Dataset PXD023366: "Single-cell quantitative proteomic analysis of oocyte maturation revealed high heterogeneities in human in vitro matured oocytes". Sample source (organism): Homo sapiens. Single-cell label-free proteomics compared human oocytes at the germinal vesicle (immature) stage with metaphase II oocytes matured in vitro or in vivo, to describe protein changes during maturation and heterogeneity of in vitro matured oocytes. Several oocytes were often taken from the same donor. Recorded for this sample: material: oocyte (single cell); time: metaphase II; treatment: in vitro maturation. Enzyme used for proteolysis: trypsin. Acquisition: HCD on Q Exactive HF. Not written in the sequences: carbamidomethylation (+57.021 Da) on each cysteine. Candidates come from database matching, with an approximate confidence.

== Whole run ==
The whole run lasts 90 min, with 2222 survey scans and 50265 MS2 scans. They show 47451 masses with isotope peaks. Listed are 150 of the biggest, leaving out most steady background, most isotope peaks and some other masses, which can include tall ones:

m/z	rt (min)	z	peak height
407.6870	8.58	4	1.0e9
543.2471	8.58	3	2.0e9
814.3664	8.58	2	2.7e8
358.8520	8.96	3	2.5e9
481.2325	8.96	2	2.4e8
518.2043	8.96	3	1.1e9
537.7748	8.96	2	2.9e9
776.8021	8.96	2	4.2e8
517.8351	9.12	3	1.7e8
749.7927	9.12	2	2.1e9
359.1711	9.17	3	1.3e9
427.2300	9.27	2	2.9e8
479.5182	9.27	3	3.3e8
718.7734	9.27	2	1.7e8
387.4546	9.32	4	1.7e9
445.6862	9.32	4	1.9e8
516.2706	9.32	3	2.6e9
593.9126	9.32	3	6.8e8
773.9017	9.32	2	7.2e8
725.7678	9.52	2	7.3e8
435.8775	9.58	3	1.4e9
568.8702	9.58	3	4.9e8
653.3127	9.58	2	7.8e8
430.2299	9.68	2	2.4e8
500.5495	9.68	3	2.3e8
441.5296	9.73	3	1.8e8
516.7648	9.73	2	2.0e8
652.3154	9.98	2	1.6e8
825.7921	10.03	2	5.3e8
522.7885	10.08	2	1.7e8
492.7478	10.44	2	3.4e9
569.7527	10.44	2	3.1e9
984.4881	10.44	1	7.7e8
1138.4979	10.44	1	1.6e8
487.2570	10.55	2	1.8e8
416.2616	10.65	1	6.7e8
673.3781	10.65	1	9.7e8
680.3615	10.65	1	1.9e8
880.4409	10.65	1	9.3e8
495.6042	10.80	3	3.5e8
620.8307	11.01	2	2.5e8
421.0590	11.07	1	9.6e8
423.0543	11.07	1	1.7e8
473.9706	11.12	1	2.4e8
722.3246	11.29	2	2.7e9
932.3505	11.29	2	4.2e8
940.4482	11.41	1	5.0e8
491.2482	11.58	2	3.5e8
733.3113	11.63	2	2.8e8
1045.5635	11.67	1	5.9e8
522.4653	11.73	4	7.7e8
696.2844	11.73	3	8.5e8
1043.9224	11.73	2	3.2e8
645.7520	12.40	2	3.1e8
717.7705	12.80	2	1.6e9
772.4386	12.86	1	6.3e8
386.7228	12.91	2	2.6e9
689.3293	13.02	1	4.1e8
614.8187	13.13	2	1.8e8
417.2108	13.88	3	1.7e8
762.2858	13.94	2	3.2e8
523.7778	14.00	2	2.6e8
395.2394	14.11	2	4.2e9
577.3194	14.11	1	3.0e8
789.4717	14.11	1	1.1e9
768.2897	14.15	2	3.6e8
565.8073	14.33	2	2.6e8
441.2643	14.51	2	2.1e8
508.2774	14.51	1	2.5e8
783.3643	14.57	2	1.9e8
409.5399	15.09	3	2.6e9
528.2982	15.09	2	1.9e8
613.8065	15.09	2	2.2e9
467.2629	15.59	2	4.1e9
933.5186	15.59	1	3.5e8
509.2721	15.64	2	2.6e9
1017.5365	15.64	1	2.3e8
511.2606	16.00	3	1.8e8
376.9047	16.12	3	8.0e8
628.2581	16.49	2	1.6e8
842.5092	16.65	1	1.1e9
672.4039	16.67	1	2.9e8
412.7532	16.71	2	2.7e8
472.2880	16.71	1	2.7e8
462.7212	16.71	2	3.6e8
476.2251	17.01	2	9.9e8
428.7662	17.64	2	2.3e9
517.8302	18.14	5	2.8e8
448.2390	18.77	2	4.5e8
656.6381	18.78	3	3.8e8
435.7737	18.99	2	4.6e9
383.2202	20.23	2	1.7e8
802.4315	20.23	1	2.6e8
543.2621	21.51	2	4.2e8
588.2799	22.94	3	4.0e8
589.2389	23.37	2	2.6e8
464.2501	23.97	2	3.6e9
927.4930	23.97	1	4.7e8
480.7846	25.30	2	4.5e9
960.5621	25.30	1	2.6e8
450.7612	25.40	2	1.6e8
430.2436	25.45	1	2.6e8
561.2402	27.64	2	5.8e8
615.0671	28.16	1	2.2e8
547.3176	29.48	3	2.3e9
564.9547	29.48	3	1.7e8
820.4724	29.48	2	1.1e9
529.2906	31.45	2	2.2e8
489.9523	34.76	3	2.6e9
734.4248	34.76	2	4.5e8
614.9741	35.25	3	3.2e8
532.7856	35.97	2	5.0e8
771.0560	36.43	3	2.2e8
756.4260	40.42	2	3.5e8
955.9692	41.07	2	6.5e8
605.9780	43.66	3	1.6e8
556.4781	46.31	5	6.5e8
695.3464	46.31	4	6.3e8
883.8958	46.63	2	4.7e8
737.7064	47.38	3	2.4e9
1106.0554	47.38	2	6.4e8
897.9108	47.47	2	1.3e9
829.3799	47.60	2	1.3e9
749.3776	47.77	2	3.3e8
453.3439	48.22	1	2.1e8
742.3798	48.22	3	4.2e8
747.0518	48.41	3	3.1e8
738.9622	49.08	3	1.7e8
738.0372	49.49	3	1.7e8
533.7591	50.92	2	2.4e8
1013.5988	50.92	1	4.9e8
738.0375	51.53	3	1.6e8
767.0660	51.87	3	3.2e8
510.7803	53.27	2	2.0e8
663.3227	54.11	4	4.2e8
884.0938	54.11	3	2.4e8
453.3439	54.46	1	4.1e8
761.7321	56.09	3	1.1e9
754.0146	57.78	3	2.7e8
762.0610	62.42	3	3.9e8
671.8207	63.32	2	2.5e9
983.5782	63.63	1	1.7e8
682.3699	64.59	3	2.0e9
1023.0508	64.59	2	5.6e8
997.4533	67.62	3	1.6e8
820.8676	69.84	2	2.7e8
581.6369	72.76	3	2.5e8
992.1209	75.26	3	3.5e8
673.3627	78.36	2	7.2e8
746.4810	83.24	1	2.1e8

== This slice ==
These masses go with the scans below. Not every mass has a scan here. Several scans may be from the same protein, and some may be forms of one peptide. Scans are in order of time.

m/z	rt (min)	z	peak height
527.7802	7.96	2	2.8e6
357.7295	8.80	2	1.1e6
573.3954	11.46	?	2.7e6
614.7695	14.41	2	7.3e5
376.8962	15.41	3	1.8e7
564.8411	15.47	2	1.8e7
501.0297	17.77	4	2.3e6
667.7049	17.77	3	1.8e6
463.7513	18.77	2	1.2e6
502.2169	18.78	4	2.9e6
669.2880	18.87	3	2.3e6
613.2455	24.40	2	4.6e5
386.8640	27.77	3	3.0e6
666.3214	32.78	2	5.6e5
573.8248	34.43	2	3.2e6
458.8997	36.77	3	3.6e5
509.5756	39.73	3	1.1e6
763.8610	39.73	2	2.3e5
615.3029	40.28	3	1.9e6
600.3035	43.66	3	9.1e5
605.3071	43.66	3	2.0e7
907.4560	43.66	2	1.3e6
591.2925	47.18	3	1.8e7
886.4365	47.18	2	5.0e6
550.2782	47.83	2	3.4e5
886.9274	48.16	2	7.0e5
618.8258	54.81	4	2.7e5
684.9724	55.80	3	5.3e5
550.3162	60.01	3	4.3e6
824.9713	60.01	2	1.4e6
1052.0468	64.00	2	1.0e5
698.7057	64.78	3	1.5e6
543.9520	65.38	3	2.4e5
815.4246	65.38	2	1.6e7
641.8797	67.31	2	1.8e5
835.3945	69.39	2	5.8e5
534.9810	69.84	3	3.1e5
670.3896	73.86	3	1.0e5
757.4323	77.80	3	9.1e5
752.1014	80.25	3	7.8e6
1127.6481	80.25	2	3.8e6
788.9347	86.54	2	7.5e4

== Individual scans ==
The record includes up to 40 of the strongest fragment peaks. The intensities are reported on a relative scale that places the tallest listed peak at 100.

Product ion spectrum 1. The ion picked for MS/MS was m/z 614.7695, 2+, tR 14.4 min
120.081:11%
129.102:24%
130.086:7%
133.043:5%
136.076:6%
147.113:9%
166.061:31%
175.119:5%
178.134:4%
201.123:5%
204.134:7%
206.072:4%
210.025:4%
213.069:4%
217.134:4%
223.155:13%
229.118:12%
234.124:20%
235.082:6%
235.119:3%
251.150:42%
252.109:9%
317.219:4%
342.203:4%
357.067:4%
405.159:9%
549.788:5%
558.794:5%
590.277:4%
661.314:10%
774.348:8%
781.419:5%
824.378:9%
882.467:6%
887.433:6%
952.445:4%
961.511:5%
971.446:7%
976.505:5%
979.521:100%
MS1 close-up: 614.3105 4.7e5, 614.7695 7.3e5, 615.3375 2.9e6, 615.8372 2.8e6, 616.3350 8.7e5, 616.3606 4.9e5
ID: CPFYAAEQDK
Match confidence: very strong
Marked peaks:
mz,ion
120.081,imm. F
129.102,y1-18
130.086,y1-17
133.043,a1
136.076,imm. Y
147.113,y1
405.159,b3
590.277,y5
661.314,y6
824.378,y7
971.446,y8

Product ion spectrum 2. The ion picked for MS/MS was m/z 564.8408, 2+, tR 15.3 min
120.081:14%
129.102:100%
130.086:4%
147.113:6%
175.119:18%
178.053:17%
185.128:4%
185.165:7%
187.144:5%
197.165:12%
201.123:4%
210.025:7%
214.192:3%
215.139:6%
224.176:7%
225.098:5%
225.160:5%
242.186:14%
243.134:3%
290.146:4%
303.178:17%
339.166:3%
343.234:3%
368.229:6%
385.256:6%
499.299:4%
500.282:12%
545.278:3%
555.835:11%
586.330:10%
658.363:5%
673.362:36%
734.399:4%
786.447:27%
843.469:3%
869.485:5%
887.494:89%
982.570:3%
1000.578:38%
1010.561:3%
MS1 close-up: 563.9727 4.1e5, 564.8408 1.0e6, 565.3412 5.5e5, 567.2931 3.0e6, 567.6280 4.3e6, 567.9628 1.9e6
ID: KLTLSSNPLR
Match confidence: very strong
Marked peaks:
mz,ion
175.119,y1
187.144,int LT-28
201.123,int LS
214.192,a2
215.139,int LT
224.176,b2-18
225.160,b2-17
242.186,b2
343.234,b3
368.229,y3-17
385.256,y3
499.299,y4
555.835,prec-18^2+
586.330,y5
673.362,y6
786.447,y7
869.485,y8-18
887.494,y8
982.570,y9-18
1000.578,y9

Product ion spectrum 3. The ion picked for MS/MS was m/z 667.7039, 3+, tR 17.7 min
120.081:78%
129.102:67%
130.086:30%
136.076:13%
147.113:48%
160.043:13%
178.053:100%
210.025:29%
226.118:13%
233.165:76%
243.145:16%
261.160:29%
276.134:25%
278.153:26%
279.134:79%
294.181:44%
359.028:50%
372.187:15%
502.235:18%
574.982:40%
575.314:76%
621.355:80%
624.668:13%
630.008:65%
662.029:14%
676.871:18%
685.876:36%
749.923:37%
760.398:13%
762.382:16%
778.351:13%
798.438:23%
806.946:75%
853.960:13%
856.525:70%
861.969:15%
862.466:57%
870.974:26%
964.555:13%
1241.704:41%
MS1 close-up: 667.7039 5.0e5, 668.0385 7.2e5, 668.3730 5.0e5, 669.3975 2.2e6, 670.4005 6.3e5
ID: IFQNKEPLIRPTASQMK
Match confidence: very strong
Marked peaks:
mz,ion
120.081,imm. F
129.102,y1-18
130.086,y1-17
147.113,y1
233.165,a2
243.145,int NK
261.160,b2
276.134,int FQ
278.153,y2
372.187,b3-17
621.355,y11^2+
630.008,y16^3+
662.029,prec-17^3+
676.871,y12-18^2+
685.876,y12^2+
749.923,y13^2+
760.398,b6
762.382,y7
806.946,y14^2+
853.960,b15-17^2+
861.969,y15-18^2+
870.974,y15^2+
1241.704,y11

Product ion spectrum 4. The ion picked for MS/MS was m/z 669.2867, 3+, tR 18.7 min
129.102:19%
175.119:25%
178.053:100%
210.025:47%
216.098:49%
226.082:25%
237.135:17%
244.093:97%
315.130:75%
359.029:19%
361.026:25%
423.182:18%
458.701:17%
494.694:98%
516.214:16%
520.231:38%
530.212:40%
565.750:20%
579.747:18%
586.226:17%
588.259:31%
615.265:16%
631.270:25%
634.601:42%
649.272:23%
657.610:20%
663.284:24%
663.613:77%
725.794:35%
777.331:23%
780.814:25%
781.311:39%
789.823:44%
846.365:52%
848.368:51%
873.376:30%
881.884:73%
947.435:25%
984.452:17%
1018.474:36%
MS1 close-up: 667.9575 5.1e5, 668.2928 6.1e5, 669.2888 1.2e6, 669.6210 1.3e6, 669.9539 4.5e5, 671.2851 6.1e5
ID: NEAIQAAHDAVAQEGQCR + a calcium ion in place of two protons (+37.947 Da) (site open)
Match confidence: strong
Marked peaks:
mz,ion
175.119,y1
216.098,a2
226.082,b2-18
244.093,b2
315.130,b3
494.694,b9^2+
520.231,y4
530.212,b10^2+
579.747,b11^2+
586.226,y10^2+
588.259,y16^3+
615.265,b12^2+
631.270,y17^3+
649.272,y5
663.284,prec-18^3+
663.613,prec-17^3+
725.794,y13^2+
777.331,y6
780.814,y14-18^2+
781.311,y14-17^2+
789.823,y14^2+
846.365,y15^2+
848.368,y7
873.376,y16-17^2+
881.884,y16^2+
947.435,y8
1018.474,y9

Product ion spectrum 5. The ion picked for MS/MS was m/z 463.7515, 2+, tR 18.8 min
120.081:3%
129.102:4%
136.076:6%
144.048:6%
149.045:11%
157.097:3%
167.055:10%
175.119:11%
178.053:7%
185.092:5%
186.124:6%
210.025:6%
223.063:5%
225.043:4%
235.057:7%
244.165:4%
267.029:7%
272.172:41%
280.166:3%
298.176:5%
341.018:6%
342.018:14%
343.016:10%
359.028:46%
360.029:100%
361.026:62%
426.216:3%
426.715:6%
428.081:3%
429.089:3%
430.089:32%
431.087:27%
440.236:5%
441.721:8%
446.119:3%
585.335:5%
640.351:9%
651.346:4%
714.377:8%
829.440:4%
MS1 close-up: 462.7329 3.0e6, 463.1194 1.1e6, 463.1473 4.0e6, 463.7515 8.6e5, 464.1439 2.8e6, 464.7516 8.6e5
ID: PSLLEDPR
Match confidence: moderate
Marked peaks:
mz,ion
157.097,a2
175.119,y1
185.092,b2
272.172,y2
280.166,b3-18
298.176,b3
829.440,y7

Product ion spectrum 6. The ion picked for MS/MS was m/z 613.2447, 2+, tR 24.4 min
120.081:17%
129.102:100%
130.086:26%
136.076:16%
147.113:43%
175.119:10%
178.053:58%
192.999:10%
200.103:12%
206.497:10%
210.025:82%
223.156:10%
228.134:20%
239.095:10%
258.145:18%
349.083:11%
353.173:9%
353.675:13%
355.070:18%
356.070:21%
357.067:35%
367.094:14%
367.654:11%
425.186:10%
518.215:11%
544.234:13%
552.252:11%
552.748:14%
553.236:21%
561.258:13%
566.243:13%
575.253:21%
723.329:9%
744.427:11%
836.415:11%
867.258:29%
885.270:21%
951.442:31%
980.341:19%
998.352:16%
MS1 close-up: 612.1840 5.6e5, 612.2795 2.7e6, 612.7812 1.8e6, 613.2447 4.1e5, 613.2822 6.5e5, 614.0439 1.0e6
ID: none found

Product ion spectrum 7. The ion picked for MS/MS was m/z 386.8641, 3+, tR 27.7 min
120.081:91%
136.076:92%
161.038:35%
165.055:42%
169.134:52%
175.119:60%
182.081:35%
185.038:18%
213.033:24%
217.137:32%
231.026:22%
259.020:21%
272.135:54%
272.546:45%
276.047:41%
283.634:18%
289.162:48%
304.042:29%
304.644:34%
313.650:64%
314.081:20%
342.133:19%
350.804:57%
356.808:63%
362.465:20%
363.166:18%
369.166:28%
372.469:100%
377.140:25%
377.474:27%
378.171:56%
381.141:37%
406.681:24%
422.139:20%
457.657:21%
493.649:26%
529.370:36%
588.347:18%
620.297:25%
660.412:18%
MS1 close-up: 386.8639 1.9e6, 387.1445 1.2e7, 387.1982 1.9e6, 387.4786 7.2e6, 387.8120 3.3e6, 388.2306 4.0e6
ID: LTHHMPLFY
Match confidence: moderate
Marked peaks:
mz,ion
120.081,imm. F
136.076,imm. Y
182.081,y1
620.297,b5

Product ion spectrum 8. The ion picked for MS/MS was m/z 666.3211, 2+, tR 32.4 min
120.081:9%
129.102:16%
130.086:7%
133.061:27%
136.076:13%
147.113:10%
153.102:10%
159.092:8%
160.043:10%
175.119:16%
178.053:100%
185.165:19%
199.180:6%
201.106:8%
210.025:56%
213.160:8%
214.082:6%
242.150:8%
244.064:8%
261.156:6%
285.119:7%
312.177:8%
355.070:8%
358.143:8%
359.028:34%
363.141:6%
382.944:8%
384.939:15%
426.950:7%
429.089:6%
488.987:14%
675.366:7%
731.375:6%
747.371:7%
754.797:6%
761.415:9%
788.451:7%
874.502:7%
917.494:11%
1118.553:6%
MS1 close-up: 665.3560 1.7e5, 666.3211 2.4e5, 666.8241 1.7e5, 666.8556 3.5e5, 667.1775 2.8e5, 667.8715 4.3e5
ID: PMEINPEM[Oxidation]LNK
Match confidence: moderate
Marked peaks:
mz,ion
129.102,y1-18
130.086,y1-17
147.113,y1
201.106,a2
261.156,y2
358.143,b3
747.371,y6

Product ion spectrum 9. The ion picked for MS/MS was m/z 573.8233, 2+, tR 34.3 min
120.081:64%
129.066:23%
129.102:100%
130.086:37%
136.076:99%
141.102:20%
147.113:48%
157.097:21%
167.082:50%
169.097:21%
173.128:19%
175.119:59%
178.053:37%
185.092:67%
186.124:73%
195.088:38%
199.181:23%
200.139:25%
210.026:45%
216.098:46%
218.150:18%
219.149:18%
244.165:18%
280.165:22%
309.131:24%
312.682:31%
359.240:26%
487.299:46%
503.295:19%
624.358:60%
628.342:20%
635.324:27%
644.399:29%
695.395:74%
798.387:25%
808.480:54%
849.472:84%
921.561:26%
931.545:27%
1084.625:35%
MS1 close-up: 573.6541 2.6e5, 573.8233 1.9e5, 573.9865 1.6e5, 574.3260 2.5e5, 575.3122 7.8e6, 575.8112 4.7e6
ID: TNSSLAELIAK
Match confidence: strong
Marked peaks:
mz,ion
129.102,y1-18
130.086,y1-17
147.113,y1
200.139,y2-18
216.098,b2
218.150,y2
644.399,y6
931.545,y9

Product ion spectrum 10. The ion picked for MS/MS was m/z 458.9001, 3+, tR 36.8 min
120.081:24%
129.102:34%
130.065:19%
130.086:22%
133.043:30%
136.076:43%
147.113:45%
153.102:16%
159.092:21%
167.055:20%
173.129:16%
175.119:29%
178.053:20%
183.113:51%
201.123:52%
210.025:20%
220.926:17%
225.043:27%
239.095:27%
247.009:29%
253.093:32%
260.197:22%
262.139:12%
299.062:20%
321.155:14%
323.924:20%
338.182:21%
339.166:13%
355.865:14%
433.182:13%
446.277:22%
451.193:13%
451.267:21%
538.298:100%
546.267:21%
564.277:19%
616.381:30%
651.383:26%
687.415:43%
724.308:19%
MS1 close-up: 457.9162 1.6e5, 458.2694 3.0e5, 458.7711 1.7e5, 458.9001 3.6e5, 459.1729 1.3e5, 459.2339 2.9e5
ID: DHPTLCISLYR
Match confidence: very strong
Marked peaks:
mz,ion
133.043,imm. C(cam)
136.076,imm. Y
175.119,y1
253.093,b2
321.155,y2-17
338.182,y2
433.182,b4-18
451.193,b4
451.267,y3
538.298,y4
546.267,b5-18
564.277,b5
651.383,y5
724.308,b6

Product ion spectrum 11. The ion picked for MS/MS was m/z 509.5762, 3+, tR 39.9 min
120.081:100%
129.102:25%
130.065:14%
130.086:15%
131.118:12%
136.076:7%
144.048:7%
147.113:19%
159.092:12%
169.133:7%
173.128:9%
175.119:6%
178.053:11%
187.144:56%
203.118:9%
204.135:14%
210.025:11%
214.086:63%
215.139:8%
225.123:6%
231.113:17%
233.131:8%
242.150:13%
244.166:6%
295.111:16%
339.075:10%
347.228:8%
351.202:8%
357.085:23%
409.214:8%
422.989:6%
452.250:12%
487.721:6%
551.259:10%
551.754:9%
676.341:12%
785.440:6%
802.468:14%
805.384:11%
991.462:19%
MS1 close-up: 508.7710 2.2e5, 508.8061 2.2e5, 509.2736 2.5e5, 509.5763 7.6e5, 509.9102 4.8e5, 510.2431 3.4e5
ID: FM[Oxidation]LQWESHTFGK
Match confidence: very strong
Marked peaks:
mz,ion
120.081,imm. F
129.102,y1-18
130.086,y1-17
147.113,y1
159.092,imm. W
204.135,y2
231.113,b2-64
242.150,int LQ
295.111,b2
351.202,y3
452.250,y4
487.721,y8-17^2+
551.259,y9-18^2+
551.754,y9-17^2+
676.341,y6
805.384,y7
991.462,y8

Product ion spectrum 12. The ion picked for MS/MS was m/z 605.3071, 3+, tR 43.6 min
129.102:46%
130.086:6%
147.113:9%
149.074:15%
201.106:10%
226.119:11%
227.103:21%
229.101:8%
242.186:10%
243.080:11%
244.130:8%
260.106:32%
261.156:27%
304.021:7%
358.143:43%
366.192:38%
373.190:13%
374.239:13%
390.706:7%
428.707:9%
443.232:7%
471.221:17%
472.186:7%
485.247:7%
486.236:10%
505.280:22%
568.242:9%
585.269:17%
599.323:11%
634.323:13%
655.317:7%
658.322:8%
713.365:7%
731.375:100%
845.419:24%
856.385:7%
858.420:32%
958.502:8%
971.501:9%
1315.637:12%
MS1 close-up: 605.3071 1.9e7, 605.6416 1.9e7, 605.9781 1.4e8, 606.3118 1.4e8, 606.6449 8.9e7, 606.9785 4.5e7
ID: MQLKPM[Oxidation]E[Dehydrated]INPEMLNK
Match confidence: strong
Marked peaks:
mz,ion
129.102,y1-18
130.086,y1-17
147.113,y1
227.103,int PE
242.186,int LK
243.080,b2-17
244.130,y2-17
260.106,b2
261.156,y2
358.143,int PEM
366.192,y6^2+
373.190,b3
374.239,y3
428.707,b7^2+
472.186,int NPEM
485.247,b8^2+
505.280,y4
585.269,int PEMLN
634.323,y5
655.317,b11^2+
713.365,y6-18
731.375,y6
845.419,y7
958.502,y8

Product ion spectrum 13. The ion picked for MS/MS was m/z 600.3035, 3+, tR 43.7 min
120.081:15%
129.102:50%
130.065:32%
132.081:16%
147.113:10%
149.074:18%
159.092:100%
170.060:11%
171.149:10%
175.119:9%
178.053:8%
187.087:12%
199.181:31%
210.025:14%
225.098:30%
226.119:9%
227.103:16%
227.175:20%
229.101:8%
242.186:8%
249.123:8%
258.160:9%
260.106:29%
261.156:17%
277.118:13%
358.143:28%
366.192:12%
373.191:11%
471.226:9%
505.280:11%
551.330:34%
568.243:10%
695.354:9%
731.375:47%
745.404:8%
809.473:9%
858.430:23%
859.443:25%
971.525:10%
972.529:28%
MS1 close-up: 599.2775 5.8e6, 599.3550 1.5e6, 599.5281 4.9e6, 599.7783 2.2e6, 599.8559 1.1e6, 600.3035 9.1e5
Against scan 12, this peptide measures about 15.01 Da lighter. The peaks in common include that scan's b2, b3, y1, y2, y4, y6 and y6^2+.
ID: MQLKPMEIN[Ammonia-loss]PEMLNK
Match confidence: moderate
Marked peaks:
mz,ion
129.102,y1-18
147.113,y1
260.106,b2
261.156,y2
358.143,int PME
366.192,y6^2+
373.191,b3
471.226,int PMEI
505.280,y4
568.243,int PMEIN[Ammonia-loss]
731.375,y6

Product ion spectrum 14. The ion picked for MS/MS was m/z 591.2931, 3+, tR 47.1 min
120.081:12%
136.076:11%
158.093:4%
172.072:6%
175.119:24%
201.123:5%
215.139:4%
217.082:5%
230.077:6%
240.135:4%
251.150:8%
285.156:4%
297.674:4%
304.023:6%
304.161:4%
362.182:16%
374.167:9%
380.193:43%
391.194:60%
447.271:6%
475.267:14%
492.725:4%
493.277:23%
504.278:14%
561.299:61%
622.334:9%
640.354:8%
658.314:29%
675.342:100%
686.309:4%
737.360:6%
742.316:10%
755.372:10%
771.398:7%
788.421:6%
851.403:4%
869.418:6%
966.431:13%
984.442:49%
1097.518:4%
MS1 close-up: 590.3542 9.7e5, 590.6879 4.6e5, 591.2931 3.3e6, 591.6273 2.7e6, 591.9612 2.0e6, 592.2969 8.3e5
ID: ELHIFDNDLNGISER
Match confidence: very strong
Marked peaks:
mz,ion
120.081,imm. F
158.093,y1-17
172.072,int NG
175.119,y1
201.123,int IS
215.139,a2
217.082,int SE
230.077,int DN
251.150,int LH
285.156,int LNG
304.161,y2
362.182,b3-18
374.167,y3-17
380.193,b3
391.194,y3
475.267,b4-18
492.725,b8^2+
493.277,b4
504.278,y4
561.299,y5
622.334,b5-18
658.314,y6-17
675.342,y6
737.360,b6-18
755.372,b6
771.398,y7-17
788.421,y7
851.403,b7-18
869.418,b7
966.431,b8-18
984.442,b8
1097.518,b9

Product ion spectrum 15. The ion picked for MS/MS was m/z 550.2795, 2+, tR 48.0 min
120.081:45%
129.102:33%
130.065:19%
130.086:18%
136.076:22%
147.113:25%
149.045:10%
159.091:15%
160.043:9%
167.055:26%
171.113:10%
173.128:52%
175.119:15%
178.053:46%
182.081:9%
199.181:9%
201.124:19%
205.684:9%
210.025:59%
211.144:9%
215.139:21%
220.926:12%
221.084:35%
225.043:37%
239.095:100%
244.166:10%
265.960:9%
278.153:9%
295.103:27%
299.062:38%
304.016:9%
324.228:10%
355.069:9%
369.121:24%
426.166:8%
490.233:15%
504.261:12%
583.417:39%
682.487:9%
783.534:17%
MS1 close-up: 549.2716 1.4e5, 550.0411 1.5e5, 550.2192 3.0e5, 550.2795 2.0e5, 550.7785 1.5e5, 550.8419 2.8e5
ID: LEDYFWVK
Match confidence: weak
Other contenders: SIFYVPDMK (very weak)
The fragments do not clearly separate these candidates.
Marked peaks, taking the likeliest candidate:
mz,ion
120.081,imm. F
129.102,y1-18
130.086,y1-17
136.076,imm. Y
147.113,y1
159.091,imm. W
215.139,a2

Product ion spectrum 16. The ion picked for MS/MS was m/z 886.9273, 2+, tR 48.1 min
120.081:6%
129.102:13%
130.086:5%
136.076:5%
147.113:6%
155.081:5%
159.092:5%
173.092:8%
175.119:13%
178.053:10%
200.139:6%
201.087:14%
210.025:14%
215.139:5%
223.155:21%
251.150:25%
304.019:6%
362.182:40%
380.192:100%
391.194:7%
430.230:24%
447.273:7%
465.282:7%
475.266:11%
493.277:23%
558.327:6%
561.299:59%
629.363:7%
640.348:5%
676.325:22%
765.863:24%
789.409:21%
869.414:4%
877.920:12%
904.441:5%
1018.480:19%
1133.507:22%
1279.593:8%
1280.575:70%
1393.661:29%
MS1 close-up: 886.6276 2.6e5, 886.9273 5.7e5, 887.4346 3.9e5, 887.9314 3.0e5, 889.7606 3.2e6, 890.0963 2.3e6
Relative to scan 14, the neutral mass is about 0.98 Da heavier. Shared peaks include scan 14's b3, b4, b7, y1, y3 and y5. Moved by the same mass: that scan's y6 to 676.325, y7 to 789.409.
ID: ELHIFDNDLN[Deamidated]GISER
Match confidence: very strong
Marked peaks:
mz,ion
120.081,imm. F
175.119,y1
215.139,a2
223.155,int LH-28
251.150,int LH
362.182,b3-18
380.192,b3
391.194,y3
465.282,a4
475.266,b4-18
493.277,b4
561.299,y5
640.348,b5
676.325,y6
765.863,y13^2+
789.409,y7
869.414,b7
877.920,prec-18^2+
904.441,y8
1018.480,y9
1133.507,y10
1280.575,y11
1393.661,y12

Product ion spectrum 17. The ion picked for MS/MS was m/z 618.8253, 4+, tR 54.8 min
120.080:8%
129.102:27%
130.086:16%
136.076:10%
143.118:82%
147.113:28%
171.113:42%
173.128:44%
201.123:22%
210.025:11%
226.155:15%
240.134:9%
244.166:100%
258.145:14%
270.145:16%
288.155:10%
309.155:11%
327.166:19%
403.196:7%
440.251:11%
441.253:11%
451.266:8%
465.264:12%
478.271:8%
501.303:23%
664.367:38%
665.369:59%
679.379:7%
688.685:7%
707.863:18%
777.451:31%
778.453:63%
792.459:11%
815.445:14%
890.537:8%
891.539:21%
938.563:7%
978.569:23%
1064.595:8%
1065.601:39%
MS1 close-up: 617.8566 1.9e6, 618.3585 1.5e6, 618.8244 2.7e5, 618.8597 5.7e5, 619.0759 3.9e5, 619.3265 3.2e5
ID: SLLHDILHEPTCQISHLSLMK
Match confidence: strong
Marked peaks:
mz,ion
129.102,y1-18
130.086,y1-17
147.113,y1
173.128,a2
201.123,b2
451.266,b4
465.264,b8^2+
478.271,y4
679.379,b6
707.863,y12^2+
792.459,b7
815.445,y7

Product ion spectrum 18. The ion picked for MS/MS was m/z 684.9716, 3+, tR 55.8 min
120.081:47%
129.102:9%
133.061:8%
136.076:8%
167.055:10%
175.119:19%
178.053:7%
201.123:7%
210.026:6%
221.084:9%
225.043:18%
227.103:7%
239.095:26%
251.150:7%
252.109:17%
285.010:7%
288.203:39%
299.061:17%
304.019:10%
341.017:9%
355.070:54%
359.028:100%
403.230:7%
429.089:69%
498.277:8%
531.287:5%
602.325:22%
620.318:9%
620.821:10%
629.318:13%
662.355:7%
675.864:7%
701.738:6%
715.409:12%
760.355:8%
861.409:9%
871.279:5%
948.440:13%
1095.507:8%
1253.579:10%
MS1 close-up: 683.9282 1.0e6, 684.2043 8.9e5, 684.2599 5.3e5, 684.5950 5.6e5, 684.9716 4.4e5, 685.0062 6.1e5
ID: GGHFAAFEEPELLAQDIR plus an iron(III) ion in place of three protons (+52.911 Da), site not determined
Match confidence: weak
Marked peaks:
mz,ion
120.081,imm. F
175.119,y1
252.109,b3
288.203,y2
403.230,y3
531.287,y4
602.325,y5
715.409,y6

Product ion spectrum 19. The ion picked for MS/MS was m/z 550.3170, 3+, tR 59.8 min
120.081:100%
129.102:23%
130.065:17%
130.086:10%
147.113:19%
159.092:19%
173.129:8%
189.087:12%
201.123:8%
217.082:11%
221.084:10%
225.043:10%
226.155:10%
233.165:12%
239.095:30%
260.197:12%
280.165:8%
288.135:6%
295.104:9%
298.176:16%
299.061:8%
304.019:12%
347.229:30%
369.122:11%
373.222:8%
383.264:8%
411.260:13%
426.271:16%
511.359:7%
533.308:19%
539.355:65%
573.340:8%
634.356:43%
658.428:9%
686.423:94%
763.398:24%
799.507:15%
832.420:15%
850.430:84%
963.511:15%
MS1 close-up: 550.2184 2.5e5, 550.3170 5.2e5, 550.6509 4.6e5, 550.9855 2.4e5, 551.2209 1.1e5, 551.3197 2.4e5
ID: KPSLIFLSETWSLK
Match confidence: very strong
Marked peaks:
mz,ion
120.081,imm. F
129.102,y1-18
130.086,y1-17
147.113,y1
159.092,imm. W
173.129,int SL-28
189.087,int SE-28
201.123,int SL
217.082,int SE
226.155,b2
260.197,y2
280.165,int PSL-18
288.135,int TW
298.176,int PSL
347.229,y3
411.260,int PSLI
426.271,b4
511.359,a5
533.308,y4
539.355,b5
634.356,y5
658.428,a6
686.423,b6
763.398,y6
799.507,b7
832.420,y7-18
850.430,y7
963.511,y8

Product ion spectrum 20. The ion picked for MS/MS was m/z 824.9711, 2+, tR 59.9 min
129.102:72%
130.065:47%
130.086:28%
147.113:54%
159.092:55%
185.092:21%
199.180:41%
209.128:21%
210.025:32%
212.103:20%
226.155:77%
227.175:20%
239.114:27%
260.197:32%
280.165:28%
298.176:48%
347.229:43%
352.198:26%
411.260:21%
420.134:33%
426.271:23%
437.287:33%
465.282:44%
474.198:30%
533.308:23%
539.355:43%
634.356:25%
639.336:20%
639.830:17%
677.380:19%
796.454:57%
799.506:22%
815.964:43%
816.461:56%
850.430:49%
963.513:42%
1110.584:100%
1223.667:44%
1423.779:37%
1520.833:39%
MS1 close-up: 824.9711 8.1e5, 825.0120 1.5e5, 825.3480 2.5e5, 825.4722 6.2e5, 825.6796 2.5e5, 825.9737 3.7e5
The same neutral mass as scan 19, at another charge and at about the same time. Shared peaks include scan 19's b7, y1, y2, y3, y4, y5, y7 and y8.
ID: KPSLIFLSETWSLK
Match confidence: very strong
Marked peaks:
mz,ion
129.102,y1-18
130.086,y1-17
147.113,y1
159.092,imm. W
185.092,int PS
199.180,int LI-28
209.128,b2-17
226.155,b2
227.175,int LI
260.197,y2
280.165,int PSL-18
298.176,int PSL
347.229,y3
411.260,int PSLI
426.271,b4
533.308,y4
539.355,b5
634.356,y5
799.506,b7
815.964,prec-18^2+
816.461,prec-17^2+
850.430,y7
963.513,y8
1110.584,y9
1223.667,y10
1423.779,y12
1520.833,y13

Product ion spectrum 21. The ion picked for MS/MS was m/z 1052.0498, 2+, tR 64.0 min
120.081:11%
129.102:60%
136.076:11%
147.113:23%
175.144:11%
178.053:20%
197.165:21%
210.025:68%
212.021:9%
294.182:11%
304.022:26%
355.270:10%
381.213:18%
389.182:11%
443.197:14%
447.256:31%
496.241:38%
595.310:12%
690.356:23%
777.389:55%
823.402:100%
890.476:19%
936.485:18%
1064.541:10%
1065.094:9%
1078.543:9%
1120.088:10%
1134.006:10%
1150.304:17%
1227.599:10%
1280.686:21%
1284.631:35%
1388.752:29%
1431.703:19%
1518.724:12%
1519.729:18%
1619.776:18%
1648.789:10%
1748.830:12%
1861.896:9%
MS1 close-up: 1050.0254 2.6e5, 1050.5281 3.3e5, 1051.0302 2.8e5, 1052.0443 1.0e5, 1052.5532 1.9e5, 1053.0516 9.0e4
ID: KILETSFGYQLPMVDSFK
Match confidence: very strong
Marked peaks:
mz,ion
120.081,imm. F
129.102,y1-18
136.076,imm. Y
147.113,y1
294.182,y2
355.270,b3
381.213,y3
443.197,int PMVD
496.241,y4
595.310,y5
823.402,y7
936.485,y8
1064.541,y9
1227.599,y10
1280.686,b11
1284.631,y11
1431.703,y12
1518.724,y13
1519.729,y13 13C
1619.776,y14
1748.830,y15
1861.896,y16

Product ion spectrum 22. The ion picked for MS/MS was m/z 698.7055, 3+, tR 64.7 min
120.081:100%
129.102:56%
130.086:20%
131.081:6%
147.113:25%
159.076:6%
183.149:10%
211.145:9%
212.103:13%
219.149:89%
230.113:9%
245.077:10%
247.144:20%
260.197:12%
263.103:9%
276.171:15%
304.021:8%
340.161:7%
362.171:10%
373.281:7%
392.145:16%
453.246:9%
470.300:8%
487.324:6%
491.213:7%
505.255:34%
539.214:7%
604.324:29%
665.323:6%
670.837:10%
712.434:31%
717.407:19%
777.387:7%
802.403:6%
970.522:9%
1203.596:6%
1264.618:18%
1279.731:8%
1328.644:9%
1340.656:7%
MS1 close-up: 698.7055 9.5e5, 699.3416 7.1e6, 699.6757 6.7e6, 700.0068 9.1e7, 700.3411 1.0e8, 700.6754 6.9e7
ID: ASAALQLVHEDEILVGLCR
Match confidence: strong
Marked peaks:
mz,ion
131.081,a2
159.076,b2
212.103,b3-18
230.113,b3
505.255,y4
604.324,y5
670.837,y11^2+
717.407,y6
1203.596,y10
1264.618,b12
1340.656,y11

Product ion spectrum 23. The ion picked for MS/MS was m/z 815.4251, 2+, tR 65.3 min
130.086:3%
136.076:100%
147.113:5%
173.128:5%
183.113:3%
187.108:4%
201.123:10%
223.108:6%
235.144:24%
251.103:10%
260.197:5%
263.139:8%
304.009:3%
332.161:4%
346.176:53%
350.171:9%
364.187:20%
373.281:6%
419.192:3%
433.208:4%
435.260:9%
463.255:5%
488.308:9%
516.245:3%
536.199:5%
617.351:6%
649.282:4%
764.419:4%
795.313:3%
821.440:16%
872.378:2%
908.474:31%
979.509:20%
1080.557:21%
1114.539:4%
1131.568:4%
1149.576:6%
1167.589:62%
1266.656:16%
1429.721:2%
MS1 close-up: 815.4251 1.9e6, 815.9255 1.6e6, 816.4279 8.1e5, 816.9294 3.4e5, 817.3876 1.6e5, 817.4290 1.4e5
ID: LSYVSTASGFEDLLK
Match confidence: very strong
Marked peaks:
mz,ion
130.086,y1-17
136.076,imm. Y
147.113,y1
173.128,a2
183.113,b2-18
187.108,int VS
201.123,b2
223.108,int SY-28
235.144,int YV-28
251.103,int SY
260.197,y2
263.139,int YV
332.161,int SYV-18
346.176,b3-18
350.171,int SYV
364.187,b3
373.281,y3
435.260,a4
463.255,b4
488.308,y4
617.351,y5
764.419,y6
821.440,y7
908.474,y8
979.509,y9
1080.557,y10
1149.576,y11-18
1167.589,y11
1266.656,y12
1429.721,y13

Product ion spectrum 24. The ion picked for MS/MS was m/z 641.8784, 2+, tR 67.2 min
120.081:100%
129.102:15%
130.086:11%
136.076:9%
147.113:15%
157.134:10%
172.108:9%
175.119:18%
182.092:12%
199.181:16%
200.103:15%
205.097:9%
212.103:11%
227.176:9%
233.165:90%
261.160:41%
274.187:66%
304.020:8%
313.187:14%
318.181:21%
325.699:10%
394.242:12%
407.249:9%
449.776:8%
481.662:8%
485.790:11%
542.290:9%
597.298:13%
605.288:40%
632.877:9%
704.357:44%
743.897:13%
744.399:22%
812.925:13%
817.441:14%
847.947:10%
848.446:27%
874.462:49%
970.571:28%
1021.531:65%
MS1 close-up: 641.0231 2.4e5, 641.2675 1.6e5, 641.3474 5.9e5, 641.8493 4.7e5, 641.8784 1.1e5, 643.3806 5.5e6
ID: QALPNIWTVLK
Match confidence: strong
Marked peaks:
mz,ion
129.102,y1-18
130.086,y1-17
147.113,y1
172.108,a2
182.092,b2-18
200.103,b2
313.187,b3
485.790,y8^2+
632.877,prec-18^2+
970.571,y8
Probably mixed in: FLFGLVSEDVR (2+, m/z 641.35): y1 175.119, b2 261.160, y2 274.187, y5 605.288, y6 704.357, y7 817.441, y8 874.462, y9 1021.531

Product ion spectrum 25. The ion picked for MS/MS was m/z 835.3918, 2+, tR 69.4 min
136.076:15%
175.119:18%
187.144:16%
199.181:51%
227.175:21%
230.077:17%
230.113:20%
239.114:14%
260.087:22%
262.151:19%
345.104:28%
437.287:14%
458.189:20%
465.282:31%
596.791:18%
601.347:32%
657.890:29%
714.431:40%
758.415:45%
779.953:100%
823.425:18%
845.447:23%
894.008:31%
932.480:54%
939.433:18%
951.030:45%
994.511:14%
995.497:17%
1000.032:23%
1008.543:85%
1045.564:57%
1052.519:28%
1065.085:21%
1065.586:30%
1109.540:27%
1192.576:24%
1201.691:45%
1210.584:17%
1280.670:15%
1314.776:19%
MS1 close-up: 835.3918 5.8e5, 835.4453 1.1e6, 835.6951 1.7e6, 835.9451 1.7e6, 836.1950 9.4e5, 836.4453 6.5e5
ID: SDGMNILCDALLHPN
Match confidence: moderate
Marked peaks:
mz,ion
230.113,y2
260.087,b3
939.433,y8
1052.519,y9

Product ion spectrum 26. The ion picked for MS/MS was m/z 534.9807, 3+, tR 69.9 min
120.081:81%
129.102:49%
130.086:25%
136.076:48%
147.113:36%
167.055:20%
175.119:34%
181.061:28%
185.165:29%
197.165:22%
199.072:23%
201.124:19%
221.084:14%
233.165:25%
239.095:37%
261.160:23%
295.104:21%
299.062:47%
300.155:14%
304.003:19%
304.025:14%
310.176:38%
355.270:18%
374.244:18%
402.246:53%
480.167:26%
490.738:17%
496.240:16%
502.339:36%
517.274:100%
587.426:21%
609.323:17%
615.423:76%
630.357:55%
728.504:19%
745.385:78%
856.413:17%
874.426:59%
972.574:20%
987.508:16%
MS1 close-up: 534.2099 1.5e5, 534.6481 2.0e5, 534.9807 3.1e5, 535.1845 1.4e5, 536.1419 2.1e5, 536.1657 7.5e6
ID: KLLFILEDLDNIR isolated at M+1
Match confidence: very strong
Marked peaks:
mz,ion
120.081,imm. F
175.119,y1
233.165,int LF-28
261.160,int LF
355.270,b3
374.244,int LLF
402.246,y3
502.339,b4
517.274,y4
587.426,a5
615.423,b5
630.357,y5
728.504,b6
745.385,y6
856.413,y7-18
874.426,y7
972.574,b8
987.508,y8

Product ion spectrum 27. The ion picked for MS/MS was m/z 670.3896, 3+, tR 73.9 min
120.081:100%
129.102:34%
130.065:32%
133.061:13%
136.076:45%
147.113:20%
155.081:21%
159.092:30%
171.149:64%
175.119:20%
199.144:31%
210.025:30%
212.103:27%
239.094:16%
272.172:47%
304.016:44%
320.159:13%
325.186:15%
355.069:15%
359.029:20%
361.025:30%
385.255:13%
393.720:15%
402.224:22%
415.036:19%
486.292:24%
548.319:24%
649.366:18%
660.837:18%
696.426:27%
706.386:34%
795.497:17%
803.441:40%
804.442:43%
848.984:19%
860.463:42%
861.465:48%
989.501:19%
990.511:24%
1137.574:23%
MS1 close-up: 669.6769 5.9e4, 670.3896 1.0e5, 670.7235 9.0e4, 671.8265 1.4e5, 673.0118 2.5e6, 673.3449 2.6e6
ID: QALPNIWTVLKDEGVVVK
Match confidence: weak
Marked peaks:
mz,ion
129.102,y1-18
147.113,y1
159.092,imm. W
848.984,y15^2+
Probably mixed in: VVAGDEWLFEGPGTYIPR (3+, m/z 669.34): y1 175.119, b2 199.144, y2 272.172, y3 385.255, y4 548.319, y5 649.366, y6 706.386, y7 803.441, y8 860.463, y9 989.501

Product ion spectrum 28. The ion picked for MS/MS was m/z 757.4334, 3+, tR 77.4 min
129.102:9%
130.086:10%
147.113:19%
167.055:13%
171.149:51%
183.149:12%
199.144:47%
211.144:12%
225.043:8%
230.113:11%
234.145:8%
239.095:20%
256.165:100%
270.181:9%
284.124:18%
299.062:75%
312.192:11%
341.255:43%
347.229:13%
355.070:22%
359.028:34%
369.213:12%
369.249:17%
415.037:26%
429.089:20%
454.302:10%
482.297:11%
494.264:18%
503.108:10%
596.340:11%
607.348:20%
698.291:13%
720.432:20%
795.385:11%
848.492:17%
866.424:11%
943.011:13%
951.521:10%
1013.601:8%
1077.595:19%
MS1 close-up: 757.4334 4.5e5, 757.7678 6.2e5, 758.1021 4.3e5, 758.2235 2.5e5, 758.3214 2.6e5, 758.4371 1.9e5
ID: VVGLPLTGLNTQTQQLLM[Oxidation]TVK
Match confidence: very strong
Marked peaks:
mz,ion
129.102,y1-18
130.086,y1-17
147.113,y1
171.149,a2
183.149,int LP-28
199.144,b2
211.144,int LP
230.113,int TQ
256.165,b3
270.181,int VGL
312.192,int PLT
341.255,a4
347.229,y3
369.213,int PLTG
369.249,b4
482.297,int PLTGL
494.264,y4
596.340,int PLTGLN
607.348,y5
720.432,y6
848.492,y7
943.011,y17-17^2+
951.521,y17^2+
1013.601,y9-64
1077.595,y9

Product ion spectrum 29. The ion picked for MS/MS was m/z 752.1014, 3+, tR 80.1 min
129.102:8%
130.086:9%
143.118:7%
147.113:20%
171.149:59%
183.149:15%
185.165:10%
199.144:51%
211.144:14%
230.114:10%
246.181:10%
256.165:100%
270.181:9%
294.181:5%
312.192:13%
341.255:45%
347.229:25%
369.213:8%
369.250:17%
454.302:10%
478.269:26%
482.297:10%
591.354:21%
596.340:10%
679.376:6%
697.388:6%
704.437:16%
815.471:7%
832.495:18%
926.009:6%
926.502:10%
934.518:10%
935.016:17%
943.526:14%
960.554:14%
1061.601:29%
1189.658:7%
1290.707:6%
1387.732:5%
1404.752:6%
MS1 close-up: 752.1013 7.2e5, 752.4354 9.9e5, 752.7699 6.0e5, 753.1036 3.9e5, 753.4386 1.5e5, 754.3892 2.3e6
Relative to scan 28, the neutral mass is about 16.00 Da lighter. The peaks in common include scan 28's b2, b3, b4, y1 and y3. Moved by the same mass: scan 28's y4 to 478.269, y5 to 591.354, y6 to 704.437, y7 to 832.495, y9 to 1061.601.
ID: VVGLPLTGLNTQTQQLLMTVK
Match confidence: very strong
Marked peaks:
mz,ion
129.102,y1-18
130.086,y1-17
147.113,y1
171.149,a2
183.149,int LP-28
199.144,b2
211.144,int LP
230.114,int TQ
246.181,y2
256.165,b3
270.181,int VGL
294.181,int PLT-18
312.192,int PLT
341.255,a4
347.229,y3
369.213,int PLTG
369.250,b4
478.269,y4
482.297,int PLTGL
591.354,y5
596.340,int PLTGLN
704.437,y6
815.471,y7-17
832.495,y7
934.518,y17-18^2+
935.016,y17-17^2+
943.526,y17^2+
960.554,y8
1061.601,y9
1189.658,y10
1290.707,y11
1387.732,y12-17
1404.752,y12

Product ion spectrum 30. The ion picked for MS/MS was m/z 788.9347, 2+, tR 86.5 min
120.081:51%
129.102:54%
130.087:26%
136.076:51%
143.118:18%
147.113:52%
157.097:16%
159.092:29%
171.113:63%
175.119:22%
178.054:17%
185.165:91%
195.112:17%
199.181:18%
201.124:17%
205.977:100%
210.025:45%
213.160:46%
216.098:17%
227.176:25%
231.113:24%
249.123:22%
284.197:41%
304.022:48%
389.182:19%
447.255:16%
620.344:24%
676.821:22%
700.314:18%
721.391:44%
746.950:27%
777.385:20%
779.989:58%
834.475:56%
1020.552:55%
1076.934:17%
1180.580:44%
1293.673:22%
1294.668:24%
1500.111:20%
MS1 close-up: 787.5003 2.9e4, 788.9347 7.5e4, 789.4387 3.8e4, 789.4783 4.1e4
ID: VAILCWITCTVLK
Match confidence: very strong
Marked peaks:
mz,ion
129.102,y1-18
130.087,y1-17
143.118,a2
147.113,y1
159.092,imm. W
171.113,b2
284.197,b3
620.344,y5
721.391,y6
834.475,y7
1020.552,y8
1180.580,y9
1293.673,y10
1294.668,y10 13C

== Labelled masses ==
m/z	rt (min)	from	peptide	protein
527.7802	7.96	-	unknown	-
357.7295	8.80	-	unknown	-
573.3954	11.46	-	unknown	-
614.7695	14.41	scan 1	CPFYAAEQDK	HMOX2
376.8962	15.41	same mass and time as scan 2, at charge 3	KLTLSSNPLR	NLRP11
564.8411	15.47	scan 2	KLTLSSNPLR	NLRP11
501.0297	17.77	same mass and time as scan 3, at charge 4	IFQNKEPLIRPTASQMK	NLRP11
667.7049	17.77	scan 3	IFQNKEPLIRPTASQMK	NLRP11
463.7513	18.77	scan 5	PSLLEDPR (uncertain)	AKR1B1, if the peptide is right
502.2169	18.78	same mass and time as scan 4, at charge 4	NEAIQAAHDAVAQEGQCR with a calcium ion in place of two protons (+37.947 Da) (unlocalised)	UCHL1
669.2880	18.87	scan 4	NEAIQAAHDAVAQEGQCR, carrying a calcium ion in place of two protons (+37.947 Da) at an undetermined site	UCHL1
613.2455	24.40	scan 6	unknown	-
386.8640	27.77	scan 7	LTHHMPLFY (uncertain)	NLRP11, if the peptide is right
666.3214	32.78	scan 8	PMEINPEM[Oxidation]LNK (uncertain)	UCHL1, if the peptide is right
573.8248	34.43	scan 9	TNSSLAELIAK	NLRP11
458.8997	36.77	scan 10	DHPTLCISLYR	PNLDC1
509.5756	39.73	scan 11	FM[Oxidation]LQWESHTFGK	NLRP11
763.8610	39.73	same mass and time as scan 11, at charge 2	FM[Oxidation]LQWESHTFGK	NLRP11
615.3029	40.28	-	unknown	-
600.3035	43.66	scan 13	MQLKPMEIN[Ammonia-loss]PEMLNK (uncertain)	UCHL1, if the peptide is right
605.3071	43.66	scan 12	MQLKPM[Oxidation]E[Dehydrated]INPEMLNK	UCHL1
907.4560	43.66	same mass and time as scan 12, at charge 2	MQLKPM[Oxidation]E[Dehydrated]INPEMLNK	UCHL1
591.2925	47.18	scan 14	ELHIFDNDLNGISER	NLRP11
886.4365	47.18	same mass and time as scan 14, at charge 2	ELHIFDNDLNGISER	NLRP11
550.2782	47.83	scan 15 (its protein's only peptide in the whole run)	LEDYFWVK (uncertain)	ST3GAL4, if the peptide is right (rests on one peptide)
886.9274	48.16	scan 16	ELHIFDNDLN[Deamidated]GISER	NLRP11
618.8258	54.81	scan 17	SLLHDILHEPTCQISHLSLMK	NLRP11
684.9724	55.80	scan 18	GGHFAAFEEPELLAQDIR and an iron(III) ion in place of three protons (+52.911 Da), position not fixed by the fragments (only a guess)	EPHX1, if the peptide is right
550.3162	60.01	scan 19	KPSLIFLSETWSLK	NLRP11
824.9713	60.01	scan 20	KPSLIFLSETWSLK	NLRP11
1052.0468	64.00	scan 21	KILETSFGYQLPMVDSFK	NLRP11
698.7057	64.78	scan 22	ASAALQLVHEDEILVGLCR	NLRP11
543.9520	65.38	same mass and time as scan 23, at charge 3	LSYVSTASGFEDLLK	NLRP11
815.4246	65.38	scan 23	LSYVSTASGFEDLLK	NLRP11
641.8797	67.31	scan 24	QALPNIWTVLK	PNLDC1
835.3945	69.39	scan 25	SDGMNILCDALLHPN (uncertain)	NLRP11, if the peptide is right
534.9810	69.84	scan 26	KLLFILEDLDNIR isolated at M+1	NLRP11
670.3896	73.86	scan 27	QALPNIWTVLKDEGVVVK (uncertain)	PNLDC1, if the peptide is right
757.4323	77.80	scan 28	VVGLPLTGLNTQTQQLLM[Oxidation]TVK	NLRP11
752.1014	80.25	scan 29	VVGLPLTGLNTQTQQLLMTVK	NLRP11
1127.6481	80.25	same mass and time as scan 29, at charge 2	VVGLPLTGLNTQTQQLLMTVK	NLRP11
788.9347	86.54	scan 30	VAILCWITCTVLK	NLRP11

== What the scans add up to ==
- Scans 2, 3, 9, 11, 14, 16, 17, 19, 20, 21, 22, 23, 26, 28, 29 and 30: 13 peptides of NACHT, LRR and PYD domains-containing protein 11 (NLRP11, P59045). These scans cover residues 104-115, 195-205, 223-235, 319-350, 505-522, 601-617, 637-651, 669-683, 707-727, 750-759, 950-970 and 973-986 of its 1033 residues. Scans 7 and 25 may belong here too.
- Scans 4 and 12: 2 peptides of Ubiquitin carboxyl-terminal hydrolase isozyme L1 (UCHL1, P09936). These scans cover residues 1-15 and 136-153 of its 223 residues. Scans 8 and 13 may belong here too.
- Scans 10 and 24: 2 peptides of Poly(A)-specific ribonuclease PNLDC1 (PNLDC1, Q8NA58). These scans cover residues 189-199 and 477-487 of its 520 residues. Scan 27 may belong here too.